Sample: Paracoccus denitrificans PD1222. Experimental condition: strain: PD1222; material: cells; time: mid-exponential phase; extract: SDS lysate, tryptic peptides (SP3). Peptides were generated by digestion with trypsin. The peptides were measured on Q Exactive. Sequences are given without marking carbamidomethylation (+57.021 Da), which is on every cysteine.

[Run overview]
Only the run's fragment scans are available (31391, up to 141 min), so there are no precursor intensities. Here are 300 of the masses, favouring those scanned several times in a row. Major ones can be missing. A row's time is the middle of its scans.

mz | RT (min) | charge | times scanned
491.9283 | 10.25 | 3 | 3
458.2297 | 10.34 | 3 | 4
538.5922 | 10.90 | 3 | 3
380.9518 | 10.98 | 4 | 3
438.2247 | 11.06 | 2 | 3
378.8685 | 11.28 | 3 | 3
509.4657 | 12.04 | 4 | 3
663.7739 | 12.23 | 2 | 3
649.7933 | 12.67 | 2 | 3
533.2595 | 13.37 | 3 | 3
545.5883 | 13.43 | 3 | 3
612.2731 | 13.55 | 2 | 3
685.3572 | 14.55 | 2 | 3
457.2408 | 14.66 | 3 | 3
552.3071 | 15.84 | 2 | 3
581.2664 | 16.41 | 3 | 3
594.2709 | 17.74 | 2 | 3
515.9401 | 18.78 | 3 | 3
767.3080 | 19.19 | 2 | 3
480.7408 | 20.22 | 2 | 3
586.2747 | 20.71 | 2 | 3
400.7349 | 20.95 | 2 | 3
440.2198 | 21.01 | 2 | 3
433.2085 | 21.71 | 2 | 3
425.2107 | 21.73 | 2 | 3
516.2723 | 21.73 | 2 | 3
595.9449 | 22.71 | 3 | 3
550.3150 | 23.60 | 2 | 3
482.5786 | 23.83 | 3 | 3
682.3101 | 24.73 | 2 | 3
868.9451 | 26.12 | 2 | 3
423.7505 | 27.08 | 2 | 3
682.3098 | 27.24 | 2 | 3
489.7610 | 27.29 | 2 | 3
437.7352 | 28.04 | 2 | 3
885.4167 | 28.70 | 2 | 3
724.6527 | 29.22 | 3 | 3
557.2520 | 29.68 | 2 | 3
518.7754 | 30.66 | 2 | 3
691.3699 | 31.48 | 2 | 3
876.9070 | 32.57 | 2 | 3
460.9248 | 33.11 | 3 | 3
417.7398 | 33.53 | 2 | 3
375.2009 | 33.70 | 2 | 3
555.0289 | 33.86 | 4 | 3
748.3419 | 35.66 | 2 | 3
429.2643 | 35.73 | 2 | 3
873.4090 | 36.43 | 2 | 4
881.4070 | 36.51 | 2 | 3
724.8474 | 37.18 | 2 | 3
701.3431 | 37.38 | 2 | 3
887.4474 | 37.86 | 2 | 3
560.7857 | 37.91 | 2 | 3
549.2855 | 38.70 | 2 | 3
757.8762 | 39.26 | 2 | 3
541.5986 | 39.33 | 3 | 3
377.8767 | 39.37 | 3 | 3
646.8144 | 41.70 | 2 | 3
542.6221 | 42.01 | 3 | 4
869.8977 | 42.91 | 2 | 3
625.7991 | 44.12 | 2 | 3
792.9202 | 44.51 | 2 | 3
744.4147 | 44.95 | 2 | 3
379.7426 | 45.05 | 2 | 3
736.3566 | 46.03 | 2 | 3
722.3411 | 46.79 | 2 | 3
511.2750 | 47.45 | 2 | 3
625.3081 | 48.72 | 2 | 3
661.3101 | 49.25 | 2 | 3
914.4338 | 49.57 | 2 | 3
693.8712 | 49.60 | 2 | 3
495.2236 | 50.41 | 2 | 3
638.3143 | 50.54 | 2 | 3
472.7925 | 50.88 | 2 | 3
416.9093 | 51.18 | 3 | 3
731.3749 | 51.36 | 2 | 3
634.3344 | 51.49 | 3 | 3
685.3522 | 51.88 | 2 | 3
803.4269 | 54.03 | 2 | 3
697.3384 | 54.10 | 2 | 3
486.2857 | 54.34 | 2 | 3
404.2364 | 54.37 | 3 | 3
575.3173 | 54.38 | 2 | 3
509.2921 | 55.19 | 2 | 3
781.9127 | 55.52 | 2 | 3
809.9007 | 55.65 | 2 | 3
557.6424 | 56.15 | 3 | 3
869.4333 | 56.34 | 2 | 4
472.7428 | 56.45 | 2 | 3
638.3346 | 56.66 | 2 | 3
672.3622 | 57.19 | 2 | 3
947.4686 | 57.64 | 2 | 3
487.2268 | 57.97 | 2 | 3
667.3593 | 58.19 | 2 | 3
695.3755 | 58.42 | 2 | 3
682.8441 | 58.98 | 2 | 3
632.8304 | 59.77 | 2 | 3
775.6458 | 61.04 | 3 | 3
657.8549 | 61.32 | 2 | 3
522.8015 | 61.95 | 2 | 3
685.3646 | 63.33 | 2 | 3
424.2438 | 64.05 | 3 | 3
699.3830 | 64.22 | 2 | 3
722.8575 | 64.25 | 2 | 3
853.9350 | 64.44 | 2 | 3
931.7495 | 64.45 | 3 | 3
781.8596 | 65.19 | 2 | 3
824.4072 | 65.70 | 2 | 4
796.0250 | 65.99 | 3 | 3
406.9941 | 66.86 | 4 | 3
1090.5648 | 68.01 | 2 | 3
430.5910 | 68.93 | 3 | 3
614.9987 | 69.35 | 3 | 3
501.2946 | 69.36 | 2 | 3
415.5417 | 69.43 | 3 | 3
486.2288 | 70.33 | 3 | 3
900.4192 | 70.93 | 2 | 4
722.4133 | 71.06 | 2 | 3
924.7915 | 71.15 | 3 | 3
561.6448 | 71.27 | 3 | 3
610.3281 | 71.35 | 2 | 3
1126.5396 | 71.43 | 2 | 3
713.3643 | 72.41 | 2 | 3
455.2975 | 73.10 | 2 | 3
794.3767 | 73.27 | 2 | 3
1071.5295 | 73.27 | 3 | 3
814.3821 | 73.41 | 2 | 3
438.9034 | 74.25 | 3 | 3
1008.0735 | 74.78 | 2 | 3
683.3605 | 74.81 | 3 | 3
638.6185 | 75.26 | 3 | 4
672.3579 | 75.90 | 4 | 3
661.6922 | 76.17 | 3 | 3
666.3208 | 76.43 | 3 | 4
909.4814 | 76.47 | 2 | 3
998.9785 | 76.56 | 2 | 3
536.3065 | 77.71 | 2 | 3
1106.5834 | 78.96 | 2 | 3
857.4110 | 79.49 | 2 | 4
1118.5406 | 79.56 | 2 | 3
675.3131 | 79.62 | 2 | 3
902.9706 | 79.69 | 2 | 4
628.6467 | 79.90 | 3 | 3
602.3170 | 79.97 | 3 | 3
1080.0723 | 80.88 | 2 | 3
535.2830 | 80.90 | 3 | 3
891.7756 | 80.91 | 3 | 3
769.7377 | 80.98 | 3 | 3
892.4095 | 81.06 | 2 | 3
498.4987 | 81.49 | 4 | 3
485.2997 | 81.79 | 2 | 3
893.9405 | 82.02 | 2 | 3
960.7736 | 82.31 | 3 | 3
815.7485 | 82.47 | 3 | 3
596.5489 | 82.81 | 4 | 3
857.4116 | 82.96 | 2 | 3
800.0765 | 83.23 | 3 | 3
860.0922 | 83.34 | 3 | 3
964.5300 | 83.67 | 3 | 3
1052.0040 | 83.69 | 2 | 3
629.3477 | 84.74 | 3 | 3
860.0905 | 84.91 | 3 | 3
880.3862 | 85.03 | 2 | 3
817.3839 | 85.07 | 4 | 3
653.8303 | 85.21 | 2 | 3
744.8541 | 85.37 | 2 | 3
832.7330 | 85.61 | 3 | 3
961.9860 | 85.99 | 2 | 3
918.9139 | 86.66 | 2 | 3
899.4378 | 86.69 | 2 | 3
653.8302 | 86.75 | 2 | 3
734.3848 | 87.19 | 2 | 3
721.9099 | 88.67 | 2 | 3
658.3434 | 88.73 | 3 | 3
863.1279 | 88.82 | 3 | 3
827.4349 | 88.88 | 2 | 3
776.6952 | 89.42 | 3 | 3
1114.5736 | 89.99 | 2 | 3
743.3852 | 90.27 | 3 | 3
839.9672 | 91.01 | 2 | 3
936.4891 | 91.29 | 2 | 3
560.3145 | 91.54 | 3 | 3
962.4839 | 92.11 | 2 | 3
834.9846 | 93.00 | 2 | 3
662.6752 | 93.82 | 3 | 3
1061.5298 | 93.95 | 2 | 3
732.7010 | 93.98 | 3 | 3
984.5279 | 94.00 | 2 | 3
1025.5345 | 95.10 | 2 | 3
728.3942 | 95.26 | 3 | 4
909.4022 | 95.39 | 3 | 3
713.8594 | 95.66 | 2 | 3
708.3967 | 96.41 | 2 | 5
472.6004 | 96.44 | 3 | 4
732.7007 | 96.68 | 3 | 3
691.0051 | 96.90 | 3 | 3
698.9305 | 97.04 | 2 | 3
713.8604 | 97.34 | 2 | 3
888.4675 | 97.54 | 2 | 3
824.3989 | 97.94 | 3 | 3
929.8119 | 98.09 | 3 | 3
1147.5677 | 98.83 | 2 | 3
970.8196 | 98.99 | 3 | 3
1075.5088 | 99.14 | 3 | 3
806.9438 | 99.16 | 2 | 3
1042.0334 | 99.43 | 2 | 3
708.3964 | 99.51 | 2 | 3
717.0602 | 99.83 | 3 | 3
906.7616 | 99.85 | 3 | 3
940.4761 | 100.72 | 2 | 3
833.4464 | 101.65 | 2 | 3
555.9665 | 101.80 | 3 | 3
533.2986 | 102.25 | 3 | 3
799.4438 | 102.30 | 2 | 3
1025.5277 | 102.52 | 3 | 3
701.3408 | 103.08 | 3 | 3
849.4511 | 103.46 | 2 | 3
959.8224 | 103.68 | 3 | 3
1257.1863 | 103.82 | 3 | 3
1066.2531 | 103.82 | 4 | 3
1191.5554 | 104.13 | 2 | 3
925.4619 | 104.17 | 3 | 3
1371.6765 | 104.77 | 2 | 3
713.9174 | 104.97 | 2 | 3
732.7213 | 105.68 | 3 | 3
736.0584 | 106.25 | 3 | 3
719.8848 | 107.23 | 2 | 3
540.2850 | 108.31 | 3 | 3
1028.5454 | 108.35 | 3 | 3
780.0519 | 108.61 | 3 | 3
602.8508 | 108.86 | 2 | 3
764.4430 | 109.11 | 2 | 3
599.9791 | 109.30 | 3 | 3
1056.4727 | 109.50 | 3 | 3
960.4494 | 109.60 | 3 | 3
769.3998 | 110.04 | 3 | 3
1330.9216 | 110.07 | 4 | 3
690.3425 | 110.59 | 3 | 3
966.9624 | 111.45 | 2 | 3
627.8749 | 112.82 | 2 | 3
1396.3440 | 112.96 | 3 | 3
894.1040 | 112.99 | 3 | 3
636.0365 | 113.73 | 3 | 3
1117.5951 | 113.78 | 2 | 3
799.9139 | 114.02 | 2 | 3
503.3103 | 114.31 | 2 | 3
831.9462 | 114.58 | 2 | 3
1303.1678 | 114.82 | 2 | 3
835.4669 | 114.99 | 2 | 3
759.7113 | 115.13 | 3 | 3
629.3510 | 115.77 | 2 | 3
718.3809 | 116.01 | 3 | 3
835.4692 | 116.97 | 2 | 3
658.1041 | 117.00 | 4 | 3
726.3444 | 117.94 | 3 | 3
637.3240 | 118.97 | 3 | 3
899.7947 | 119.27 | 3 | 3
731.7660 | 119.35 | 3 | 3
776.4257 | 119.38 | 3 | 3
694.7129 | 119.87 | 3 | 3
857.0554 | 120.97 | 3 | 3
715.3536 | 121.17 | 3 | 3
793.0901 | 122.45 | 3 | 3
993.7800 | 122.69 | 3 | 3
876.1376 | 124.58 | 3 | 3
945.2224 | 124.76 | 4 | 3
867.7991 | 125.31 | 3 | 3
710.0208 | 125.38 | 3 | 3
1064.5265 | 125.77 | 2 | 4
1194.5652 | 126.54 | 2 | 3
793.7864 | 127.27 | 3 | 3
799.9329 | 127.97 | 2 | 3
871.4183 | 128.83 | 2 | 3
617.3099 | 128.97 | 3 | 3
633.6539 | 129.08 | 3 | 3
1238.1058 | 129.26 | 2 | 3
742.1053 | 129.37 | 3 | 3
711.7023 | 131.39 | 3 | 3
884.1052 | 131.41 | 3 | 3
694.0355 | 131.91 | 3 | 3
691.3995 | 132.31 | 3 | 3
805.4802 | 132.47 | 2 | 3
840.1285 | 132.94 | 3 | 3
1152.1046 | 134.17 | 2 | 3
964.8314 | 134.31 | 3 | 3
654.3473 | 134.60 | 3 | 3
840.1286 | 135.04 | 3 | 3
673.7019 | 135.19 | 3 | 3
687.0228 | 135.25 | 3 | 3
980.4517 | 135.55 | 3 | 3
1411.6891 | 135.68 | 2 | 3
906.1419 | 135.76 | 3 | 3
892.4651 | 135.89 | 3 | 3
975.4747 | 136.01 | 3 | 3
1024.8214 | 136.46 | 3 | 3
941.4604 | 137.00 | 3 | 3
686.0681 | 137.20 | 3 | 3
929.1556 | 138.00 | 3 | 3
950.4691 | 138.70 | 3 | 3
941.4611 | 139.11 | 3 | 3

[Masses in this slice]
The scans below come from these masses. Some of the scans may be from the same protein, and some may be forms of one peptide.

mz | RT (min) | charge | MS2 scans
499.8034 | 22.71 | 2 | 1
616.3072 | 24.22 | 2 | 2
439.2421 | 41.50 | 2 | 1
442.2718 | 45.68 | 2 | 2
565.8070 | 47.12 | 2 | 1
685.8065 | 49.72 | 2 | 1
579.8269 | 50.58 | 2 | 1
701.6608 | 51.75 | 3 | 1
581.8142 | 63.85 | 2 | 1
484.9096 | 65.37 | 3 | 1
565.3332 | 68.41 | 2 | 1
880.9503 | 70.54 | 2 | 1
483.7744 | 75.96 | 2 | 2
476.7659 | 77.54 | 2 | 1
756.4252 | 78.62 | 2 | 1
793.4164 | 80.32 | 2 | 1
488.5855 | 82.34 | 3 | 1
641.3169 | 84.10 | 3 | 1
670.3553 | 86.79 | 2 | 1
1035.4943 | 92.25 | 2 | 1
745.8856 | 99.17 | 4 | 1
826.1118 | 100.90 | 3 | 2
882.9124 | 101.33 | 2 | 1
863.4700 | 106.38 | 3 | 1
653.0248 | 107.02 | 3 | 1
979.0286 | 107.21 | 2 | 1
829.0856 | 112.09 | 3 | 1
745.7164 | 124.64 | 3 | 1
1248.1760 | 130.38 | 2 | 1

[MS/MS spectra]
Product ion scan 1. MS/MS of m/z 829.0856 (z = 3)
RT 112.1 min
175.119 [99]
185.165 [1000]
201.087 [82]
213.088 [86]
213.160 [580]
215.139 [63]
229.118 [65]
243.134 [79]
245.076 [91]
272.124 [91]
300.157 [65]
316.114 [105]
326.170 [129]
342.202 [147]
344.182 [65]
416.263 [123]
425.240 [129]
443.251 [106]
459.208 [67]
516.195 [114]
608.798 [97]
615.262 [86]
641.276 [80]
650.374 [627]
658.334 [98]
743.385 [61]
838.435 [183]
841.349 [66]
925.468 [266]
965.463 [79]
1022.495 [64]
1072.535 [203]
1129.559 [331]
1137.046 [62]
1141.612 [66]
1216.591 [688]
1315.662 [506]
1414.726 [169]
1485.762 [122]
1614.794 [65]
Peak annotations: 175.119: y1 +R; 416.263: y4 +GAL; 650.374: y6 +PH; 838.435: y8 +GM; 925.468: y9 +S; 1072.535: y10 +F; 1129.559: y11 +G; 1216.591: y12 +S; 608.798: y12²⁺; 1315.662: y13 +V; 658.334: y13²⁺; 1414.726: y14 +V; 1485.762: y15 +A; 743.385: y15²⁺; 1614.794: y16 +E; 965.463: y19²⁺ +DEA; 1137.046: y22²⁺ +ETL; 213.160: b2 +VI; 342.202: b3 +E; 443.251: b4 +T; 425.240: b4-H2O; 185.165: a2; 201.087: internal-EA; 215.139: internal-TL; 229.118: internal-LD; 243.134: internal-IE; 245.076: internal-DE; 272.124: internal-AEA; 300.157: internal-EAV; 316.114: internal-DEA; 326.170: internal-IET-H2O; 344.182: internal-IET; 459.208: internal-ETLD
Peptide: VIETLDEAEAVVSGFSGMPHGALR
Confidence in the match: 99%
Also possible: none
Source protein: Transcriptional regulator, LysR family (Pden_4256, A1B9X6)

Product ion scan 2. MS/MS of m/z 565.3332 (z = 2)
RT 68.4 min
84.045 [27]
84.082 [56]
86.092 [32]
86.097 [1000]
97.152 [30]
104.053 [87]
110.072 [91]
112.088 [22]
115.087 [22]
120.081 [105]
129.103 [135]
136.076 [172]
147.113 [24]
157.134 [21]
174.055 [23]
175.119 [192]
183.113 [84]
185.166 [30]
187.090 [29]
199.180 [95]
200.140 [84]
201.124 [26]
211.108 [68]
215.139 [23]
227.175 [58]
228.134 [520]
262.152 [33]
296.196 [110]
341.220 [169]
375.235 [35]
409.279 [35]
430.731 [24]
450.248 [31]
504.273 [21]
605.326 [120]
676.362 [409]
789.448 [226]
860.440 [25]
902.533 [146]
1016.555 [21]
Peak annotations: 175.119: y1 +R; 375.235: y3 +SI; 504.273: y4 +E; 605.326: y5 +T; 676.362: y6 +A; 789.448: y7 +L; 902.533: y8 +L; 228.134: b2 +LN; 341.220: b3 +L; 211.108: b2-NH3; 200.140: a2; 183.113: internal-SI-H2O; 199.180: internal-LL-CO; 201.124: internal-SI; 227.175: internal-LL; 84.045: immonium E-H2O; 86.097: immonium L/I; 112.088: immonium R-NH3
Peptide: LNLLATESIR
Confidence in the match: 99%
Also possible: none
Source protein: Transcriptional regulator, MarR family (Pden_1198, A1B1A9)

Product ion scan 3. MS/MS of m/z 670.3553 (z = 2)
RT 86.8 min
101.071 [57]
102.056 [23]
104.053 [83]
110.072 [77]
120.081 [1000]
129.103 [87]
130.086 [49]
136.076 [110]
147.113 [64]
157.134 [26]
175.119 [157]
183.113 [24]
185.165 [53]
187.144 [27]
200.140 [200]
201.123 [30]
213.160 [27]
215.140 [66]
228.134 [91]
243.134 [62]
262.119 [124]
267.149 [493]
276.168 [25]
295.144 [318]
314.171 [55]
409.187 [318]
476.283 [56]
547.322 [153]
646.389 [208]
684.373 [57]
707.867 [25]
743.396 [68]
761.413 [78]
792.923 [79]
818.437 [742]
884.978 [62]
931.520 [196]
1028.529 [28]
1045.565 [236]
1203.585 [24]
Peak annotations: 175.119: y1 +R; 276.168: y2 +T; 476.283: y4 +TV; 547.322: y5 +A; 646.389: y6 +V; 761.413: y7 +D; 818.437: y8 +G; 931.520: y9 +I; 1045.565: y10 +N; 295.144: b2 +FF; 409.187: b3 +N; 1028.529: y10-NH3; 267.149: a2; 183.113: internal-TV-H2O; 200.140: internal-NI-CO; 201.123: internal-TV; 228.134: internal-NI; 262.119: internal-FN; 120.081: immonium F
Peptide: FFNIGDVATVTR
Confidence in the match: 99%
Also possible: none
Source protein: Acriflavin resistance protein (Pden_2655, A1B5E8)

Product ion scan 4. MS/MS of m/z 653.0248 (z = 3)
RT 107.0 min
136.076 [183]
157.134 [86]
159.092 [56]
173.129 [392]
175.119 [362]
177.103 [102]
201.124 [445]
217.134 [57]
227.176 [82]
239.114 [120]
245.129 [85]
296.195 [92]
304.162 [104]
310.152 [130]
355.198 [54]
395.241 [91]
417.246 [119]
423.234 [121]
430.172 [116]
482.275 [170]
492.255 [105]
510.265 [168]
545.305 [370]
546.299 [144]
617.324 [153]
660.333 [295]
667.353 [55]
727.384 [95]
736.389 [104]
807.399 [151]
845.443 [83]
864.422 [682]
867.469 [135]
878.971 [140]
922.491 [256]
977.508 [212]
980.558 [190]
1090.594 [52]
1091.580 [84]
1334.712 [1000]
Peak annotations: 175.119: y1 +R; 304.162: y2 +E; 417.246: y3 +L; 545.305: y4 +Q; 660.333: y5 +D; 807.399: y6 +F; 864.422: y7 +G; 977.508: y8 +L; 1090.594: y9 +L; 1334.712: y11 +PF; 736.389: y12²⁺ +H; 878.971: y15²⁺ +LAT; 922.491: y16²⁺ +S; 201.124: b2 +IS; 867.469: b8; 980.558: b9 +L; 727.384: y12-H2O²⁺; 296.195: b3-H2O; 173.129: a2; 217.134: internal-PF-CO; 227.176: internal-LL; 239.114: internal-TH; 245.129: internal-PF; 310.152: internal-ATH; 423.234: internal-LATH
Peptide: ISLATHPFLLGFDQLER
Confidence in the match: 99%
Also possible: none
Source protein: Heat shock protein Hsp20 (Pden_2205, A1B453)

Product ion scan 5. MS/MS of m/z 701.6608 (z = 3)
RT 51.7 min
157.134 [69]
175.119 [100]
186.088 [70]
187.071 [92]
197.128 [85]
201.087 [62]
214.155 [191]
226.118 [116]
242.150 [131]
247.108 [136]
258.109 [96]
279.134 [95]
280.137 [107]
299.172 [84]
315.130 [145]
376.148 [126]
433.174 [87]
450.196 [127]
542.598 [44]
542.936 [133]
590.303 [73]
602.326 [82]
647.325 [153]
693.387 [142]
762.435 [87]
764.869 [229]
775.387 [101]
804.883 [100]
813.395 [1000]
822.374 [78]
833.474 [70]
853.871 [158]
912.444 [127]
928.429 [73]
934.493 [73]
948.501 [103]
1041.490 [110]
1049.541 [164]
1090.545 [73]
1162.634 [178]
Peak annotations: 175.119: y1 +R; 590.303: y5; 647.325: y6 +G; 775.387: y7 +Q; 912.444: y8 +H; 1041.490: y9 +E; 764.869: y13²⁺; 813.395: y14²⁺ +P; 258.109: b3 +GAE; 315.130: b4 +G; 804.883: y14-NH3²⁺; 186.088: internal-QG; 187.071: internal-EG; 201.087: internal-AE
Peptide: GAEGYPPYNIEHQGPNGFR
Confidence in the match: 99%
Also possible: none
Source protein: Heat shock protein Hsp20 (Pden_2205, A1B453)
Probable co-eluting peptide: QILTDAGITSGTVK [z=2] - 242.150: b2; 762.435: y8; 833.474: y9; 948.501: y10; 1162.634: y12

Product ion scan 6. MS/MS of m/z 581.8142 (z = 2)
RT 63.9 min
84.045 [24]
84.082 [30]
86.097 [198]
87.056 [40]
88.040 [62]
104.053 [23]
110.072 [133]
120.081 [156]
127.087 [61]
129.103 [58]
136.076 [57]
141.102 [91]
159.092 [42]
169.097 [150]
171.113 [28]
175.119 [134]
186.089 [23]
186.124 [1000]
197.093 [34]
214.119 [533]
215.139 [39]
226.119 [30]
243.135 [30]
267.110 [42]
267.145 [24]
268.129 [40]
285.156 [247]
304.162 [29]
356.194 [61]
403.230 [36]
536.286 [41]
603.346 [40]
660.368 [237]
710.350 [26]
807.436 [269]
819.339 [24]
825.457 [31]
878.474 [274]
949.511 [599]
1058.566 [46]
Peak annotations: 175.119: y1 +R; 304.162: y2 +E; 403.230: y3 +V; 603.346: y5 +SL; 660.368: y6 +G; 807.436: y7 +F; 878.474: y8 +A; 949.511: y9 +A; 214.119: b2 +NV; 285.156: b3 +A; 356.194: b4 +A; 197.093: b2-NH3; 267.145: b3-H2O; 268.129: b3-NH3; 87.056: a1; 186.124: a2; 171.113: internal-VA; 84.045: immonium E-H2O; 86.097: immonium L/I; 120.081: immonium F
Peptide: NVAAFGSLVER
Confidence in the match: 99%
Also possible: none
Source protein: Extracellular solute-binding protein, family 5 (Pden_0608, A1AZM6)

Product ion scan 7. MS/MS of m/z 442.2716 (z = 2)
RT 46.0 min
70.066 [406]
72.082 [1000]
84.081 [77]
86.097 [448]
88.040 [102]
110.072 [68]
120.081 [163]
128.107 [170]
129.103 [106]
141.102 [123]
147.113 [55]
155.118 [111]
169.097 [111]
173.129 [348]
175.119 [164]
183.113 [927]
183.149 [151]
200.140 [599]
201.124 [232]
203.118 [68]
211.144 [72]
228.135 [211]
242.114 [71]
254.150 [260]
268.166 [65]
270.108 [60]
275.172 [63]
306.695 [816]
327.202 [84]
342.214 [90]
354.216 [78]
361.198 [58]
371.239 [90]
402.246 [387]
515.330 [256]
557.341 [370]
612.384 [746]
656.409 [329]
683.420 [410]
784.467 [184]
Peak annotations: 175.119: y1 +R; 402.246: y4 +GLG; 515.330: y5 +L; 612.384: y6 +P; 306.695: y6²⁺; 683.420: y7 +A; 342.214: y7²⁺; 784.467: y8 +T; 201.124: b2 +VT; 183.113: b2-H2O; 254.150: b3-H2O; 173.129: a2; 141.102: internal-AP-CO; 169.097: internal-AP; 183.149: internal-PL-CO; 211.144: internal-PL; 268.166: internal-PLG; 70.066: immonium P; 72.082: immonium V; 86.097: immonium L/I
Peptide: VTAPLGLGR
Confidence in the match: 99%
Also possible: none
Source protein: Transcriptional regulator, LysR family (Pden_4256, A1B9X6)
Probable co-eluting peptide: NLVSVPVR [z=2] - 228.135: b2; 327.202: b3; 371.239: y3; 557.341: y5; 656.409: y6

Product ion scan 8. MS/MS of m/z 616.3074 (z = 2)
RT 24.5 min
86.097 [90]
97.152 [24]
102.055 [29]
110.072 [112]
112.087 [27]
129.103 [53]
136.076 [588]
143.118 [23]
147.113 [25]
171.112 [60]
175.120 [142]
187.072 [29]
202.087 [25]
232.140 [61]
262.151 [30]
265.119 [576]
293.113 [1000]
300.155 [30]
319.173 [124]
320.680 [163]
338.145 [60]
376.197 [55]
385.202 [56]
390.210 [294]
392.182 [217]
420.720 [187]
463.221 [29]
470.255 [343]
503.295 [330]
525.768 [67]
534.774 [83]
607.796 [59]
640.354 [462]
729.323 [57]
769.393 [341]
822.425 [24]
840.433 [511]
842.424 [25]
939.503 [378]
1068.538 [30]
Peak annotations: 175.120: y1 +R; 232.140: y2 +G; 319.173: y3 +S; 390.210: y4 +A; 503.295: y5 +L; 640.354: y6 +H; 320.680: y6²⁺; 769.393: y7 +E; 385.202: y7²⁺; 840.433: y8 +A; 420.720: y8²⁺; 939.503: y9 +V; 470.255: y9²⁺; 1068.538: y10 +E; 534.774: y10²⁺; 293.113: b2 +YE; 392.182: b3 +V; 463.221: b4 +A; 729.323: b6 +EH; 376.197: y7-H2O²⁺; 822.425: y8-H2O; 525.768: y10-H2O²⁺; 265.119: a2; 607.796: parent-NH3²⁺; 143.118: internal-VA-CO; 171.112: internal-VA; 300.155: internal-EVA; 338.145: internal-AEH; 86.097: immonium L/I; 102.055: immonium E; 110.072: immonium H; 112.087: immonium R-NH3; 136.076: immonium Y
Peptide: YEVAEHLASGR
Confidence in the match: 99%
Also possible: none
Source protein: Transcriptional regulator, LysR family (Pden_4256, A1B9X6)

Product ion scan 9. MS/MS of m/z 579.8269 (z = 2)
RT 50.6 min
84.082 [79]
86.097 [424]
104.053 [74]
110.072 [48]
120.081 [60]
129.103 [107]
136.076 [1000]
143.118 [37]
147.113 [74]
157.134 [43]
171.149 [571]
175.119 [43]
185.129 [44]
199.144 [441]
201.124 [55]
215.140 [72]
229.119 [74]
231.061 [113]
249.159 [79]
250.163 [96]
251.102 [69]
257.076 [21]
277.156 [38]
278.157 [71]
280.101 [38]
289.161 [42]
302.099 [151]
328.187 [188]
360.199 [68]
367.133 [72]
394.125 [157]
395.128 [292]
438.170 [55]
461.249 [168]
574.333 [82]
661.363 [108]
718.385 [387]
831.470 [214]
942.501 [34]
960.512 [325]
Peak annotations: 175.119: y1 +R; 289.161: y3 +GG; 360.199: y4 +A; 461.249: y5 +T; 574.333: y6 +I; 661.363: y7 +S; 718.385: y8 +G; 831.470: y9 +L; 960.512: y10 +E; 199.144: b2 +VV; 328.187: b3 +E; 942.501: y10-H2O; 171.149: a2; 201.124: internal-SI; 215.140: internal-IT; 229.119: internal-VE; 86.097: immonium L/I
Peptide: VVELGSITAGGR
Confidence in the match: 99%
Also possible: none
Source protein: Transcriptional regulator, LysR family (Pden_4256, A1B9X6)

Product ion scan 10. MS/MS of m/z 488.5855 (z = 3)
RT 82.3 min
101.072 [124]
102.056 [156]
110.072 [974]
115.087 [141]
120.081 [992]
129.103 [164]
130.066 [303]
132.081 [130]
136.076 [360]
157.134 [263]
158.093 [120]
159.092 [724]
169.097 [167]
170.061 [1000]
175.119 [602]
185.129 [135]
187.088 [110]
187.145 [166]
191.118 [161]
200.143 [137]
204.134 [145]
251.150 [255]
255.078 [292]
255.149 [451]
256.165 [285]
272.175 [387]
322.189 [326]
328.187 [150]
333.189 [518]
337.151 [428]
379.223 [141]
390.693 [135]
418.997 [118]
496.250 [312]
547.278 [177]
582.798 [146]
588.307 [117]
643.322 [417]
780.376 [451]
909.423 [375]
Peak annotations: 175.119: y1 +R; 333.189: y3 +AS; 496.250: y4 +Y; 643.322: y5 +F; 780.376: y6 +H; 390.693: y6²⁺; 909.423: y7 +E; 547.278: y9²⁺ +AI; 582.798: y10²⁺ +A; 158.093: y1-NH3; 272.175: a2; 157.134: internal-LA-CO; 185.129: internal-LA; 256.165: internal-LAA; 102.056: immonium E; 110.072: immonium H; 120.081: immonium F; 136.076: immonium Y; 159.092: immonium W
Peptide: WLAAIEHFYASR
Confidence in the match: 99%
Also possible: none
Source protein: PilT protein-like protein (Pden_0141, A1AYB4)

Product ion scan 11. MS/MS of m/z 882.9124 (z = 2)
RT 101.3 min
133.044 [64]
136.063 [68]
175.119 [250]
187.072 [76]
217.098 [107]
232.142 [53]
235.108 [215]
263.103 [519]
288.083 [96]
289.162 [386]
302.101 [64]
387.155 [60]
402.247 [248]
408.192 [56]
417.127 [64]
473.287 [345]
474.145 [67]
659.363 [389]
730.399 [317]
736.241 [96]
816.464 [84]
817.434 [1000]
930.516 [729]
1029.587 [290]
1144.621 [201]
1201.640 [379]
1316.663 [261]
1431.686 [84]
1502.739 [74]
Peak annotations: 175.119: y1 +R; 232.142: y2 +G; 289.162: y3 +G; 402.247: y4 +L; 473.287: y5 +A; 659.363: y6 +W; 730.399: y7 +A; 817.434: y8 +S; 930.516: y9 +L; 1029.587: y10 +V; 1144.621: y11 +D; 1201.640: y12 +G; 1316.663: y13 +D; 1431.686: y14 +D; 1502.739: y15 +A; 263.103: b2 +FD; 736.241: b7; 235.108: a2; 187.072: internal-DA; 288.083: internal-DDG; 302.101: internal-DAD; 387.155: internal-DGDV; 417.127: internal-DADD
Peptide: FDADDGDVLSAWALGGR
Confidence in the match: 99%
Also possible: none
Source protein: Transcriptional regulator, LysR family (Pden_4256, A1B9X6)

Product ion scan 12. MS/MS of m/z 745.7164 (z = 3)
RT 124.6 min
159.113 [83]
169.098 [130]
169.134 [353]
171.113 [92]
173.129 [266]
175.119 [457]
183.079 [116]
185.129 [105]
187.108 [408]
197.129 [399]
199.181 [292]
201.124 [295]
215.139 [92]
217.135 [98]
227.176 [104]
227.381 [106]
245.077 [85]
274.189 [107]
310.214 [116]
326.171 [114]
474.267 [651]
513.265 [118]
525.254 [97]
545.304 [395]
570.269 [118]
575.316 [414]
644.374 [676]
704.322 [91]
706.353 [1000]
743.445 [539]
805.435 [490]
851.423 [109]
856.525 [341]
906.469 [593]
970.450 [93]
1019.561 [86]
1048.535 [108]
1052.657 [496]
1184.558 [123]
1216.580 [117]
Peak annotations: 175.119: y1 +R; 474.267: y4 +GLE; 575.316: y5 +T; 706.353: y6 +M; 805.435: y7 +V; 906.469: y8 +T; 1019.561: y9 +L; 227.176: b2 +LI; 513.265: b5 +GDN; 1216.580: b12; 851.423: b9-H2O; 199.181: a2; 171.113: internal-IG; 173.129: internal-TV-CO; 197.129: internal-LT-H2O; 201.124: internal-TV; 215.139: internal-LT
Peptide: LIGDNPGTTFAELTVMTGLER
Confidence in the match: 90%
Also possible: none
Source protein: Transcriptional regulator, MarR family (Pden_1198, A1B1A9)
Probable co-eluting peptide: DVPAMAAQLGTEPVLVVAAEVR [z=3] - 274.189: y2; 545.304: y5; 644.374: y6; 743.445: y7; 856.525: y8; 1184.558: b12

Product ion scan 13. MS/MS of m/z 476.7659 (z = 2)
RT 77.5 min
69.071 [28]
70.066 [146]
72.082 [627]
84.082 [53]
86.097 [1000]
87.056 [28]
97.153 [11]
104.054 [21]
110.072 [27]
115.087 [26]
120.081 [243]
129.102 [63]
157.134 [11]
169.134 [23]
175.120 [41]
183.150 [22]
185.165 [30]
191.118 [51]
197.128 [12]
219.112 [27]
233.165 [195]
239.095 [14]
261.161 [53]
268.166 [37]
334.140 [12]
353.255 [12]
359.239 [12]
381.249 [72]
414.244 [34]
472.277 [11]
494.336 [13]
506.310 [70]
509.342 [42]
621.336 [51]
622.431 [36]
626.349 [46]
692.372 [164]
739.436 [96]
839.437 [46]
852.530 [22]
Peak annotations: 175.120: y1 +R; 359.239: y3 +IA; 506.310: y4 +F; 621.336: y5 +D; 692.372: y6 +A; 839.437: y7 +F; 261.161: b2 +LF; 233.165: a2; 191.118: internal-FA-CO; 219.112: internal-FA; 334.140: internal-FAD; 86.097: immonium L/I; 120.081: immonium F
Peptide: LFADFIAR
Confidence in the match: 99%
Also possible: none
Source protein: Transcriptional regulator, LysR family (Pden_4256, A1B9X6)

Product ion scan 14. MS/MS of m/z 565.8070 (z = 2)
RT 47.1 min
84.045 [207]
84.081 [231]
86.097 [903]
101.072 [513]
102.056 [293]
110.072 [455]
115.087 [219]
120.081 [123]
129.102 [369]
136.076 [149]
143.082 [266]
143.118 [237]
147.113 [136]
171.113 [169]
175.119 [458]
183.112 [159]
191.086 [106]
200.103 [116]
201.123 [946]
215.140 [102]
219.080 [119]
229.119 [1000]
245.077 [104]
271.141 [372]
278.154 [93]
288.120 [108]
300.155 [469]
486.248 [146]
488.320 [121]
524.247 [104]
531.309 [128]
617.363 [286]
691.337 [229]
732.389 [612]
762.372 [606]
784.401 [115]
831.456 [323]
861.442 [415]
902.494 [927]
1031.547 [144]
Peak annotations: 175.119: y1 +R; 488.320: y4 +LTV; 617.363: y5 +E; 732.389: y6 +D; 831.456: y7 +V; 902.494: y8 +A; 1031.547: y9 +E; 229.119: b2 +VE; 300.155: b3 +A; 201.123: a2; 143.118: internal-AV-CO; 171.113: internal-AV; 215.140: internal-LT; 245.077: internal-DE; 84.045: immonium E-H2O; 86.097: immonium L/I; 102.056: immonium E
Peptide: VEAVDELTVR
Confidence in the match: 99%
Also possible: none
Source protein: Extracellular solute-binding protein, family 5 (Pden_0608, A1AZM6)
Probable co-eluting peptide: AAQVACGIWR [z=2] - 143.082: b2; 271.141: b3; 691.337: y5; 762.372: y6; 861.442: y7

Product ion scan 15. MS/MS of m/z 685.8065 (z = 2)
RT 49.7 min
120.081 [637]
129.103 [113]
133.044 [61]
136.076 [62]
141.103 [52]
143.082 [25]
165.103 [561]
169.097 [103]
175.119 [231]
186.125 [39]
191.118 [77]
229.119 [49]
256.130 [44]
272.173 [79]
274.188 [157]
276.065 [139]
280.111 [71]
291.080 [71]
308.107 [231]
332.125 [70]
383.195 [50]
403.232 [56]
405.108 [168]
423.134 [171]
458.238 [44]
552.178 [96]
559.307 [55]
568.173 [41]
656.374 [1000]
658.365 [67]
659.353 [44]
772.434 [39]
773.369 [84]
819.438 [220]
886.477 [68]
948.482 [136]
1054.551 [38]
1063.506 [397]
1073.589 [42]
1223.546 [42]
Peak annotations: 175.119: y1 +R; 274.188: y2 +V; 403.232: y3 +E; 656.374: y6 +PGV; 819.438: y7 +Y; 948.482: y8 +E; 1063.506: y9 +D; 1223.546: y10 +C; 308.107: b2 +FC; 423.134: b3 +D; 552.178: b4 +E; 280.111: a2; 229.119: internal-VE; 276.065: internal-CD; 383.195: internal-PGVE; 405.108: internal-CDE; 568.173: internal-CDEY; 120.081: immonium F; 133.044: immonium C(cam); 136.076: immonium Y
Peptide: FCDEYPGVEVR
Confidence in the match: 99%
Also possible: none
Source protein: Transcriptional regulator, LysR family (Pden_4256, A1B9X6)

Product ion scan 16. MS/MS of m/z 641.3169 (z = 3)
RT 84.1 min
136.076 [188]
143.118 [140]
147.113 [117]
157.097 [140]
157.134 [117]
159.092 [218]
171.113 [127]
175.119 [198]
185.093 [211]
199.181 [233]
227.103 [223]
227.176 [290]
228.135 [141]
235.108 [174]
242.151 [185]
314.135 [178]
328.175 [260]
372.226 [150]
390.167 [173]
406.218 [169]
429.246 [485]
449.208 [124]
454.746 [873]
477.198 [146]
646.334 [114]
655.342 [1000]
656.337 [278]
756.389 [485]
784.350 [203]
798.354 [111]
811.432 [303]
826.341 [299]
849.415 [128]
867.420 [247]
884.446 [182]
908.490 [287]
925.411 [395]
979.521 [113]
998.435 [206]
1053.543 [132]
Peak annotations: 147.113: y1 +K; 372.226: y3 +PQ; 429.246: y4 +G; 655.342: y6 +PE; 328.175: y6²⁺; 756.389: y7 +T; 884.446: y8 +Q; 185.093: b2 +SP; 314.135: b3 +E; 477.198: b4 +Y; 826.341: b6 +YW; 925.411: b7 +V; 867.420: y8-NH3; 979.521: y9-H2O; 157.097: a2; 227.103: internal-PE; 242.151: internal-LQ; 390.167: internal-PEY; 136.076: immonium Y; 159.092: immonium W
Peptide: SPEYYWVLQTPEGPQK
Confidence in the match: 99%
Also possible: none
Source protein: Transcriptional regulator, LysR family (Pden_4256, A1B9X6)

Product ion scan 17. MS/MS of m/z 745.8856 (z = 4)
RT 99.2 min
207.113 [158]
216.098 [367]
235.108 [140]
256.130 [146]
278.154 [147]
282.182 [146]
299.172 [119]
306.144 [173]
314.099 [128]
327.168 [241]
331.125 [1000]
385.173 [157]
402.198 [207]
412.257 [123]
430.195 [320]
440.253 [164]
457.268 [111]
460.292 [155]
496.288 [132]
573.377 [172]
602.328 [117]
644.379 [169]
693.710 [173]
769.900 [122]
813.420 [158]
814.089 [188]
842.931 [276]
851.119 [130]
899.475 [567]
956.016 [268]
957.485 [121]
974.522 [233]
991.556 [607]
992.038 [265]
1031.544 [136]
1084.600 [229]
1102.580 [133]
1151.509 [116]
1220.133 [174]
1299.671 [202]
Peak annotations: 278.154: y2 +MK; 991.556: y9; 496.288: y9²⁺; 644.379: y12²⁺ +PAK; 974.522: y17²⁺; 1031.544: y18²⁺ +N; 1102.580: y20²⁺ +AA; 813.420: y22³⁺ +SF; 851.119: y23³⁺ +I; 216.098: b2 +TN; 331.125: b3 +D; 430.195: b4 +V; 314.099: b3-NH3; 402.198: a4; 207.113: internal-SF-CO; 235.108: internal-SF; 306.144: internal-SFA
Peptide: TNDVISFAANPEYRDPAKPAFATLLMK
Confidence in the match: 90%
Also possible: none
Source protein: Extracellular solute-binding protein, family 5 (Pden_0608, A1AZM6)

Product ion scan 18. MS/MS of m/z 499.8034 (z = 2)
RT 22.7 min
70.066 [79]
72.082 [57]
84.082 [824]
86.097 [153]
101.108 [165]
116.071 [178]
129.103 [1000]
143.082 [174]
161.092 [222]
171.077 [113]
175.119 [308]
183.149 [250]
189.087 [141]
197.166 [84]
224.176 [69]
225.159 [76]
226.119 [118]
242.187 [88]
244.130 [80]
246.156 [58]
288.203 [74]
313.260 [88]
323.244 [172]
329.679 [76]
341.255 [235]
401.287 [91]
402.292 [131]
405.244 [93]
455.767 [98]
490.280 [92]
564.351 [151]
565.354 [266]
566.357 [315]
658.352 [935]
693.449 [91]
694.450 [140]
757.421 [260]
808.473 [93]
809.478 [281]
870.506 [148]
Peak annotations: 175.119: y1 +R; 658.352: y6; 329.679: y6²⁺; 757.421: y7 +V; 870.506: y8 +L; 242.187: b2 +KL; 341.255: b3 +V; 224.176: b2-H2O; 225.159: b2-NH3; 323.244: b3-H2O; 101.108: a1; 313.260: a3; 70.066: immonium P; 72.082: immonium V; 84.082: immonium K-NH3; 86.097: immonium L/I
Peptide: KLVPTEVGR
Confidence in the match: 99%
Also possible: none
Source protein: Transcriptional regulator, LysR family (Pden_4256, A1B9X6)

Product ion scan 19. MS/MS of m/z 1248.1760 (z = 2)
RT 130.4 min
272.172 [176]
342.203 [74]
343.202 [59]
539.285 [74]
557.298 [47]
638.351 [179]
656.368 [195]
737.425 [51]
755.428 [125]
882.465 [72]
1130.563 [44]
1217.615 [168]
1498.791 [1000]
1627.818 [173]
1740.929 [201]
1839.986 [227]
Peak annotations: 272.172: y2 +PR; 882.465: y8; 1130.563: y10 +FT; 1217.615: y11 +S; 1498.791: y14 +PLA; 1627.818: y15 +E; 1740.929: y16 +L; 342.203: b3 +DII; 557.298: b6 +AGS; 656.368: b7 +V; 755.428: b8 +V; 1839.986: b18; 539.285: b6-H2O; 638.351: b7-H2O; 737.425: b8-H2O
Peptide: DIIAGSVVLEPLASFTPEGEVVPR
Confidence in the match: 90%
Also possible: none
Source protein: Extracellular solute-binding protein, family 5 (Pden_0608, A1AZM6)

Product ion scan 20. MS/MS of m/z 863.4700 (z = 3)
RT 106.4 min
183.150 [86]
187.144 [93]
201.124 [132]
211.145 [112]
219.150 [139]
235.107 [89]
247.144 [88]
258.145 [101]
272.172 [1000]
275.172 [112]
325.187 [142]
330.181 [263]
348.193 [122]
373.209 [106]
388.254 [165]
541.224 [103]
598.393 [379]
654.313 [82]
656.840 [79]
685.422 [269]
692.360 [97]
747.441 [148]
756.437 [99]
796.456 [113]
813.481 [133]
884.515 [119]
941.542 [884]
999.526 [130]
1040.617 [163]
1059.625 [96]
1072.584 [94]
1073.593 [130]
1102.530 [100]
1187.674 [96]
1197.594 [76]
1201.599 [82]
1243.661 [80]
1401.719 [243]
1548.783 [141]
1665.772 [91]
Peak annotations: 275.172: y2 +QK; 388.254: y3 +L; 598.393: y5 +PI; 685.422: y6 +S; 813.481: y7 +Q; 941.542: y9 +GA; 1040.617: y10 +V; 1187.674: y11 +F; 201.124: b2 +VT; 348.193: b3 +F; 999.526: b9; 1243.661: b11 +PF; 1401.719: b13 +SA; 1548.783: b14 +F; 258.145: y2-NH3; 796.456: y7-NH3; 330.181: b3-H2O; 656.840: b12-H2O²⁺; 692.360: b13-H2O²⁺; 183.150: internal-PI-CO; 211.145: internal-PI; 219.150: internal-FV-CO; 235.107: internal-FS; 247.144: internal-FV
Peptide: VTFVSPRPDPFSAFVGAQSPILQK
Confidence in the match: 99%
Also possible: none
Source protein: Extracellular solute-binding protein, family 5 (Pden_0608, A1AZM6)

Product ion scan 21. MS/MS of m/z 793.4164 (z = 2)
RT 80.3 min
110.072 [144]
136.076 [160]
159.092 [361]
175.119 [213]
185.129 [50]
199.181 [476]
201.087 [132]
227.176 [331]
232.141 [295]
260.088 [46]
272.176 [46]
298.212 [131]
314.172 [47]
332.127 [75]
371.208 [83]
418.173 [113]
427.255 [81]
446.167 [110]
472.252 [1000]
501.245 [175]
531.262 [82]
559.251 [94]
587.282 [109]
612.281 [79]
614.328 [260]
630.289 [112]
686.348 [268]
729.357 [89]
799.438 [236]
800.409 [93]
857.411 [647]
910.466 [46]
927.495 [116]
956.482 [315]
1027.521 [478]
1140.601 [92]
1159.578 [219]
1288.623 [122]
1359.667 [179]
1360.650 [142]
Peak annotations: 175.119: y1 +R; 472.252: y4 +PAE; 587.282: y5 +D; 686.348: y6 +V; 799.438: y7 +I; 927.495: y8 +Q; 1159.578: y10 +MT; 1288.623: y11 +E; 1359.667: y12 +A; 227.176: b2 +LI; 298.212: b3 +A; 427.255: b4 +E; 910.466: y8-NH3; 199.181: a2; 185.129: internal-IA; 201.087: internal-AE; 314.172: internal-IAE; 332.127: internal-AEM
Peptide: LIAEMTQIVDPAER
Confidence in the match: 99%
Also possible: none
Source protein: Extracellular solute-binding protein, family 5 (Pden_0608, A1AZM6)
Probable co-eluting peptide: SGDWLAVGADIGPDGR [z=2] - 232.141: y2; 260.088: b3; 446.167: b4; 501.245: y5; 559.251: b5; 614.328: y6; 630.289: b6; 729.357: b7; 857.411: b9; 956.482: y10; 1027.521: y11; 1140.601: y12

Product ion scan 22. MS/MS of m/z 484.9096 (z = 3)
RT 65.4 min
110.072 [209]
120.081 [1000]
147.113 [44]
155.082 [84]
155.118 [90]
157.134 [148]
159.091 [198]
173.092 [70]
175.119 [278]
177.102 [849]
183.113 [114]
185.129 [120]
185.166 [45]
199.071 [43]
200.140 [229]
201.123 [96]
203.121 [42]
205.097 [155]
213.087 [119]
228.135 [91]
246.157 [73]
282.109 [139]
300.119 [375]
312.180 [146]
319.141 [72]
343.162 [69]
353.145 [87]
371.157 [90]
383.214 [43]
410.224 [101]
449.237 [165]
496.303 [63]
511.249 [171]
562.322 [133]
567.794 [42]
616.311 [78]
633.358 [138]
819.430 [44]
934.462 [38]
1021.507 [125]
Peak annotations: 175.119: y1 +R; 312.180: y2 +H; 449.237: y3 +H; 562.322: y4 +L; 633.358: y5 +A; 819.430: y6 +W; 410.224: y6²⁺; 934.462: y7 +D; 1021.507: y8 +S; 511.249: y8²⁺; 567.794: y9²⁺ +L; 205.097: b2 +GF; 319.141: b3 +N; 616.311: y10-NH3²⁺; 177.102: a2; 157.134: internal-AL-CO; 183.113: internal-LS-H2O; 185.129: internal-AL; 200.140: internal-NL-CO; 201.123: internal-LS; 228.135: internal-NL; 110.072: immonium H; 120.081: immonium F; 159.091: immonium W
Peptide: GFNLSDWALHHR
Confidence in the match: 99%
Also possible: none
Source protein: Acriflavin resistance protein (Pden_2655, A1B5E8)

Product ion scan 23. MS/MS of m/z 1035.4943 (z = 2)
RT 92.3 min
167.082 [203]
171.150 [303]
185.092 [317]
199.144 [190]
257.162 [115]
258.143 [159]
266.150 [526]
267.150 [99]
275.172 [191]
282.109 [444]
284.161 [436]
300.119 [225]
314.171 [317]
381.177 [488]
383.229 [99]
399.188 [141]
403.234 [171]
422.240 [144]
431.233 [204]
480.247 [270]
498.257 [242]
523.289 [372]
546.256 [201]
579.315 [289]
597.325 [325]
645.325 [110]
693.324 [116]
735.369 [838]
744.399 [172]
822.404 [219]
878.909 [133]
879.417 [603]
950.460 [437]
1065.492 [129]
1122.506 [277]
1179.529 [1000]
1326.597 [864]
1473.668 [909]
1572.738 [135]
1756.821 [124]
Peak annotations: 275.172: y2 +QK; 422.240: y3 +F; 523.289: y4 +T; 735.369: y6 +PD; 822.404: y7 +S; 879.417: y8 +G; 950.460: y9 +A; 1065.492: y10 +D; 1122.506: y11 +G; 1179.529: y12 +G; 1326.597: y13 +F; 1473.668: y14 +F; 1572.738: y15 +V; 1756.821: y17 +PS; 878.909: y17²⁺; 199.144: b2 +VV; 314.171: b3 +D; 498.257: b5 +PS; 597.325: b6 +V; 744.399: b7 +F; 257.162: y2-H2O; 258.143: y2-NH3; 480.247: b5-H2O; 579.315: b6-H2O; 171.150: a2; 167.082: internal-PS-H2O; 185.092: internal-PS; 266.150: internal-PSV-H2O; 282.109: internal-DPS-H2O; 284.161: internal-PSV; 300.119: internal-DPS; 399.188: internal-VDPS
Peptide: VVDPSVFFGGDAGSPDTFQK
Confidence in the match: 99%
Also possible: none
Source protein: Extracellular solute-binding protein, family 5 (Pden_0608, A1AZM6)

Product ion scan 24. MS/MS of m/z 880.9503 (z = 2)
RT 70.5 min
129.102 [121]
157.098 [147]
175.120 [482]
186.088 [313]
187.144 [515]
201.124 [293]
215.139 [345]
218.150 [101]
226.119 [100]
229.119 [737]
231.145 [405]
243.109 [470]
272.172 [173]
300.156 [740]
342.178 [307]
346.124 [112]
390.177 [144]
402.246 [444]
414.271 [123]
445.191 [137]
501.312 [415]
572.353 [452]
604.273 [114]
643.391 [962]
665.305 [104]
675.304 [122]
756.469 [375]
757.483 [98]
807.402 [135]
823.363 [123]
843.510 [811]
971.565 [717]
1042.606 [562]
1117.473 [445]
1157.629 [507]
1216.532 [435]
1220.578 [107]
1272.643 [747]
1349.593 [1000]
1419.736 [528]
Peak annotations: 175.120: y1 +R; 402.246: y3 +NL; 501.312: y4 +V; 572.353: y5 +A; 643.391: y6 +A; 756.469: y7 +I; 843.510: y8 +S; 971.565: y9 +Q; 1042.606: y10 +A; 1157.629: y11 +D; 1272.643: y12 +D; 1419.736: y13 +F; 157.098: b2 +VG; 342.178: b4 +GQ; 604.273: b6 +FD; 129.102: a2; 186.088: internal-GQ; 201.124: internal-SI; 243.109: internal-GGQ; 390.177: internal-GGQF
Peptide: VGGQFDDAQSIAAVNLR
Confidence in the match: 99%
Also possible: none
Source protein: Acriflavin resistance protein (Pden_2655, A1B5E8)

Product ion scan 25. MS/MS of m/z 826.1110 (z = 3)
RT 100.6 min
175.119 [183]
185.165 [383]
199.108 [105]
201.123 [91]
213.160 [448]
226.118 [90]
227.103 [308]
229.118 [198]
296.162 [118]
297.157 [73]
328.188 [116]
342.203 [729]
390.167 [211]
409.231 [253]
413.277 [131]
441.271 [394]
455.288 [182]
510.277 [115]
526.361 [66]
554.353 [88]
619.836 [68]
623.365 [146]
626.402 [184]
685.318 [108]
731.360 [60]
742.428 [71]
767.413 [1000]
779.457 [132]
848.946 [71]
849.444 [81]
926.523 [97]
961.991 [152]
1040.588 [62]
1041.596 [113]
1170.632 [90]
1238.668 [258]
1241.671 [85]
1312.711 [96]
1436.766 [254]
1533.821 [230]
Peak annotations: 175.119: y1 +R; 409.231: y3 +PH; 510.277: y4 +T; 623.365: y5 +L; 779.457: y7 +GV; 926.523: y8 +F; 619.836: y11²⁺ +PSQ; 1436.766: y13 +PT; 1533.821: y14 +P; 767.413: y14²⁺; 848.946: y15²⁺ +Y; 961.991: y17²⁺ +PE; 213.160: b2 +LV; 342.203: b3 +E; 441.271: b4 +V; 554.353: b5 +L; 1238.668: b11; 185.165: a2; 413.277: a4; 526.361: a5; 199.108: internal-PT; 201.123: internal-VE-CO; 227.103: internal-PE; 229.118: internal-VE; 296.162: internal-PPT; 328.188: internal-VEV; 390.167: internal-PEY; 685.318: internal-PEYPPT; 849.444: y15²⁺ M+1
Peptide: LVEVLPEYPPTPSQFGVLTPHR
Confidence in the match: 99%
Also possible: none
Source protein: Transcriptional regulator, LysR family (Pden_4256, A1B9X6)

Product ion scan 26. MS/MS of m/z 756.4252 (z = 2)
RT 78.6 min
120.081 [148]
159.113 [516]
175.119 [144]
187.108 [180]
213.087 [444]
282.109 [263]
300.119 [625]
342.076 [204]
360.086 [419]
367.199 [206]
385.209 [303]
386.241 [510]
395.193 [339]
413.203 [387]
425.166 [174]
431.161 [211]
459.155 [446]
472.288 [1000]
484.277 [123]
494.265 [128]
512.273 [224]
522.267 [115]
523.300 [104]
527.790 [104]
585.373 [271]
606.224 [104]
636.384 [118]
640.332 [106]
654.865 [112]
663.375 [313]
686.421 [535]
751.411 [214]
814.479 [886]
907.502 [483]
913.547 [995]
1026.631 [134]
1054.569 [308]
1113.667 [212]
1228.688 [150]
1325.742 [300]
Peak annotations: 175.119: y1 +R; 472.288: y4 +PIS; 585.373: y5 +I; 686.421: y6 +T; 814.479: y7 +Q; 913.547: y8 +V; 1026.631: y9 +I; 1113.667: y10 +S; 1228.688: y11 +D; 1325.742: y12 +P; 663.375: y12²⁺; 187.108: b2 +SV; 654.865: y12-NH3²⁺; 159.113: a2; 213.087: internal-PD; 282.109: internal-PDS-H2O; 300.119: internal-PDS; 413.203: internal-PDSI; 512.273: internal-PDSIV; 640.332: internal-PDSIVQ
Peptide: SVPDSIVQTIPISR
Confidence in the match: 99%
Also possible: none
Source protein: Heat shock protein Hsp20 (Pden_2205, A1B453)

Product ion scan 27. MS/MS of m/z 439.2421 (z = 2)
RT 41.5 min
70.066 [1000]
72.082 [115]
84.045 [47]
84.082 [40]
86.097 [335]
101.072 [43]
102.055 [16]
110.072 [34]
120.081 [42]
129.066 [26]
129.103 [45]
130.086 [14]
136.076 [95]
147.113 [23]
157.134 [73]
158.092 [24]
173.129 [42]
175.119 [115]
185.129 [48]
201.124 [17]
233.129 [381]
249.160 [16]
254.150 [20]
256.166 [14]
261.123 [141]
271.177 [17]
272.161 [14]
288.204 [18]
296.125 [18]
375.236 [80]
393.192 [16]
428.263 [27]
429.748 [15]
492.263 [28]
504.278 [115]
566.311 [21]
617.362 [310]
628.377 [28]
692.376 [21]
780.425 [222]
Peak annotations: 175.119: y1 +R; 288.204: y2 +L; 375.236: y3 +S; 504.278: y4 +E; 617.362: y5 +L; 780.425: y6 +Y; 261.123: b2 +PY; 158.092: y1-NH3; 271.177: y2-NH3; 233.129: a2; 173.129: internal-SL-CO; 201.124: internal-SL; 70.066: immonium P; 84.045: immonium E-H2O; 86.097: immonium L/I; 102.055: immonium E; 136.076: immonium Y
Peptide: PYLESLR
Confidence in the match: 99%
Also possible: none
Source protein: Transcriptional regulator, LysR family (Pden_4256, A1B9X6)

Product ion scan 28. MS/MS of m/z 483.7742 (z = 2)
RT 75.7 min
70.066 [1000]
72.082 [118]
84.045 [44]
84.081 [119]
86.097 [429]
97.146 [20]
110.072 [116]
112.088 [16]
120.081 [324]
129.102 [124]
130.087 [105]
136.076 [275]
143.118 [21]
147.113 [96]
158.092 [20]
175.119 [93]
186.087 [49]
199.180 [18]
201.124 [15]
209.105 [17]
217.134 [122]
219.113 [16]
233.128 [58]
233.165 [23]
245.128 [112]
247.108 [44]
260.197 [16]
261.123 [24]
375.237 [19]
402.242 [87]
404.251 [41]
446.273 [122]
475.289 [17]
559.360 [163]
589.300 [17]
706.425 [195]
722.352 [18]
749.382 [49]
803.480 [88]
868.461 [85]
Peak annotations: 175.119: y1 +R; 375.237: y3 +SL; 446.273: y4 +A; 559.360: y5 +L; 706.425: y6 +F; 803.480: y7 +P; 402.242: y7²⁺; 261.123: b2 +YP; 158.092: y1-NH3; 233.128: a2; 201.124: internal-SL; 217.134: internal-PF-CO; 245.128: internal-PF; 70.066: immonium P; 86.097: immonium L/I; 112.088: immonium R-NH3; 120.081: immonium F; 136.076: immonium Y
Peptide: YPFLASLR
Confidence in the match: 99%
Also possible: none
Source protein: NADH-quinone oxidoreductase subunit H (nuoH, A1B487) (or a close relative)

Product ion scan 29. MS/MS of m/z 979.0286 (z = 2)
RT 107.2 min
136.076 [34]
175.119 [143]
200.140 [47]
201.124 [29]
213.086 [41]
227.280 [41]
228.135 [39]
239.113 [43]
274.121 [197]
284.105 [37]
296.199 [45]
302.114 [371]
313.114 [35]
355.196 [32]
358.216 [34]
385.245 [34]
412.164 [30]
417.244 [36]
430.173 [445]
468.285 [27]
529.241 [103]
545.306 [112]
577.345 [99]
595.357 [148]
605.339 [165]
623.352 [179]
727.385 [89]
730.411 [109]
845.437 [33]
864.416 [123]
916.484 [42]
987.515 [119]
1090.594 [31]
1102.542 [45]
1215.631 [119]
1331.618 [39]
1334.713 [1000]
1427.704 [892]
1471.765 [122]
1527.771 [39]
Same neutral mass as scan 4, at another charge and at about the same time. Shared peaks include that scan's b2, y1, y3, y4, y7, y9 and y11.
Peak annotations: 175.119: y1 +R; 417.244: y3 +LE; 545.306: y4 +Q; 864.416: y7 +GFD; 1090.594: y9 +LL; 1334.713: y11 +PF; 1471.765: y12 +H; 201.124: b2 +IS; 385.245: b4 +LA; 623.352: b6 +TH; 727.385: y12-H2O²⁺; 296.199: b3-H2O; 468.285: b5-H2O; 605.339: b6-H2O; 595.357: a6; 358.216: internal-PFL
Peptide: ISLATHPFLLGFDQLER
Confidence in the match: 99%
Also possible: none
Source protein: Heat shock protein Hsp20 (Pden_2205, A1B453)

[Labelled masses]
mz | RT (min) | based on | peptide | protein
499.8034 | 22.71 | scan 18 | KLVPTEVGR | Transcriptional regulator, LysR family (A1B9X6)
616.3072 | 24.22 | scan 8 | YEVAEHLASGR | Transcriptional regulator, LysR family (A1B9X6)
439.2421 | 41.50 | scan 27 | PYLESLR | Transcriptional regulator, LysR family (A1B9X6)
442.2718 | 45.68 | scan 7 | VTAPLGLGR | Transcriptional regulator, LysR family (A1B9X6)
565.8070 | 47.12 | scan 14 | VEAVDELTVR | Extracellular solute-binding protein, family 5 (A1AZM6)
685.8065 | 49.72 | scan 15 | FCDEYPGVEVR | Transcriptional regulator, LysR family (A1B9X6)
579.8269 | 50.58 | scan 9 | VVELGSITAGGR | Transcriptional regulator, LysR family (A1B9X6)
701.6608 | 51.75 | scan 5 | GAEGYPPYNIEHQGPNGFR | Heat shock protein Hsp20 (A1B453)
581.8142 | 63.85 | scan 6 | NVAAFGSLVER | Extracellular solute-binding protein, family 5 (A1AZM6)
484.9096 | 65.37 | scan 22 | GFNLSDWALHHR | Acriflavin resistance protein (A1B5E8)
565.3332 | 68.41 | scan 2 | LNLLATESIR | Transcriptional regulator, MarR family (A1B1A9)
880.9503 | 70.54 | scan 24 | VGGQFDDAQSIAAVNLR | Acriflavin resistance protein (A1B5E8)
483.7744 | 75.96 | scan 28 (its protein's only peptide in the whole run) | YPFLASLR | nuoH (or a close relative) (rests on one peptide)
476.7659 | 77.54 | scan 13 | LFADFIAR | Transcriptional regulator, LysR family (A1B9X6)
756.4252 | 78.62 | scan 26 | SVPDSIVQTIPISR | Heat shock protein Hsp20 (A1B453)
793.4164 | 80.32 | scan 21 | LIAEMTQIVDPAER | Extracellular solute-binding protein, family 5 (A1AZM6)
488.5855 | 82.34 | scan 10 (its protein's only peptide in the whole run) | WLAAIEHFYASR | PilT protein-like protein (A1AYB4) (rests on one peptide)
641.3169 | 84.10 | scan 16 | SPEYYWVLQTPEGPQK | Transcriptional regulator, LysR family (A1B9X6)
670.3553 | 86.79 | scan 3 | FFNIGDVATVTR | Acriflavin resistance protein (A1B5E8)
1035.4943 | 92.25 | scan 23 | VVDPSVFFGGDAGSPDTFQK | Extracellular solute-binding protein, family 5 (A1AZM6)
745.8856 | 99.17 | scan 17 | TNDVISFAANPEYRDPAKPAFATLLMK | Extracellular solute-binding protein, family 5 (A1AZM6)
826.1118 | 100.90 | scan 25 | LVEVLPEYPPTPSQFGVLTPHR | Transcriptional regulator, LysR family (A1B9X6)
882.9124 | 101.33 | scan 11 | FDADDGDVLSAWALGGR | Transcriptional regulator, LysR family (A1B9X6)
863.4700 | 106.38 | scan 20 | VTFVSPRPDPFSAFVGAQSPILQK | Extracellular solute-binding protein, family 5 (A1AZM6)
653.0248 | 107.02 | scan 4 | ISLATHPFLLGFDQLER | Heat shock protein Hsp20 (A1B453)
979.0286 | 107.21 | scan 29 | ISLATHPFLLGFDQLER | Heat shock protein Hsp20 (A1B453)
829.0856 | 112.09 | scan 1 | VIETLDEAEAVVSGFSGMPHGALR | Transcriptional regulator, LysR family (A1B9X6)
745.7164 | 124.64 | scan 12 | LIGDNPGTTFAELTVMTGLER | Transcriptional regulator, MarR family (A1B1A9)
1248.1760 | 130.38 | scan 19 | DIIAGSVVLEPLASFTPEGEVVPR | Extracellular solute-binding protein, family 5 (A1AZM6)

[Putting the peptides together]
- Scans 1, 7, 8, 9, 11, 13, 15, 16, 18, 25 and 27: 11 peptides of Transcriptional regulator, LysR family (Pden_4256, A1B9X6). These scans cover residues 2-8, 13-24, 55-63, 72-104, 114-124, 197-212, 219-235, 243-275 and 284-291 of its 298 residues.
- Scans 2 and 12: 2 peptides of Transcriptional regulator, MarR family (Pden_1198, A1B1A9). These scans cover residues 18-27 and 49-69 of its 170 residues.
- Scans 3, 22 and 24: 3 peptides of Acriflavin resistance protein (Pden_2655, A1B5E8). These scans cover residues 5-16, 236-252 and 257-268 of its 1031 residues.
- Scans 4, 5, 26 and 29: 3 peptides of Heat shock protein Hsp20 (Pden_2205, A1B453). These scans cover residues 4-20, 28-46 and 122-135 of its 136 residues.
- Scans 6, 14, 17, 19, 20, 21 and 23: 7 peptides of Extracellular solute-binding protein, family 5 (Pden_0608, A1AZM6). These scans cover residues 51-74, 141-174, 208-234, 276-286, 426-445 and 497-510 of its 566 residues.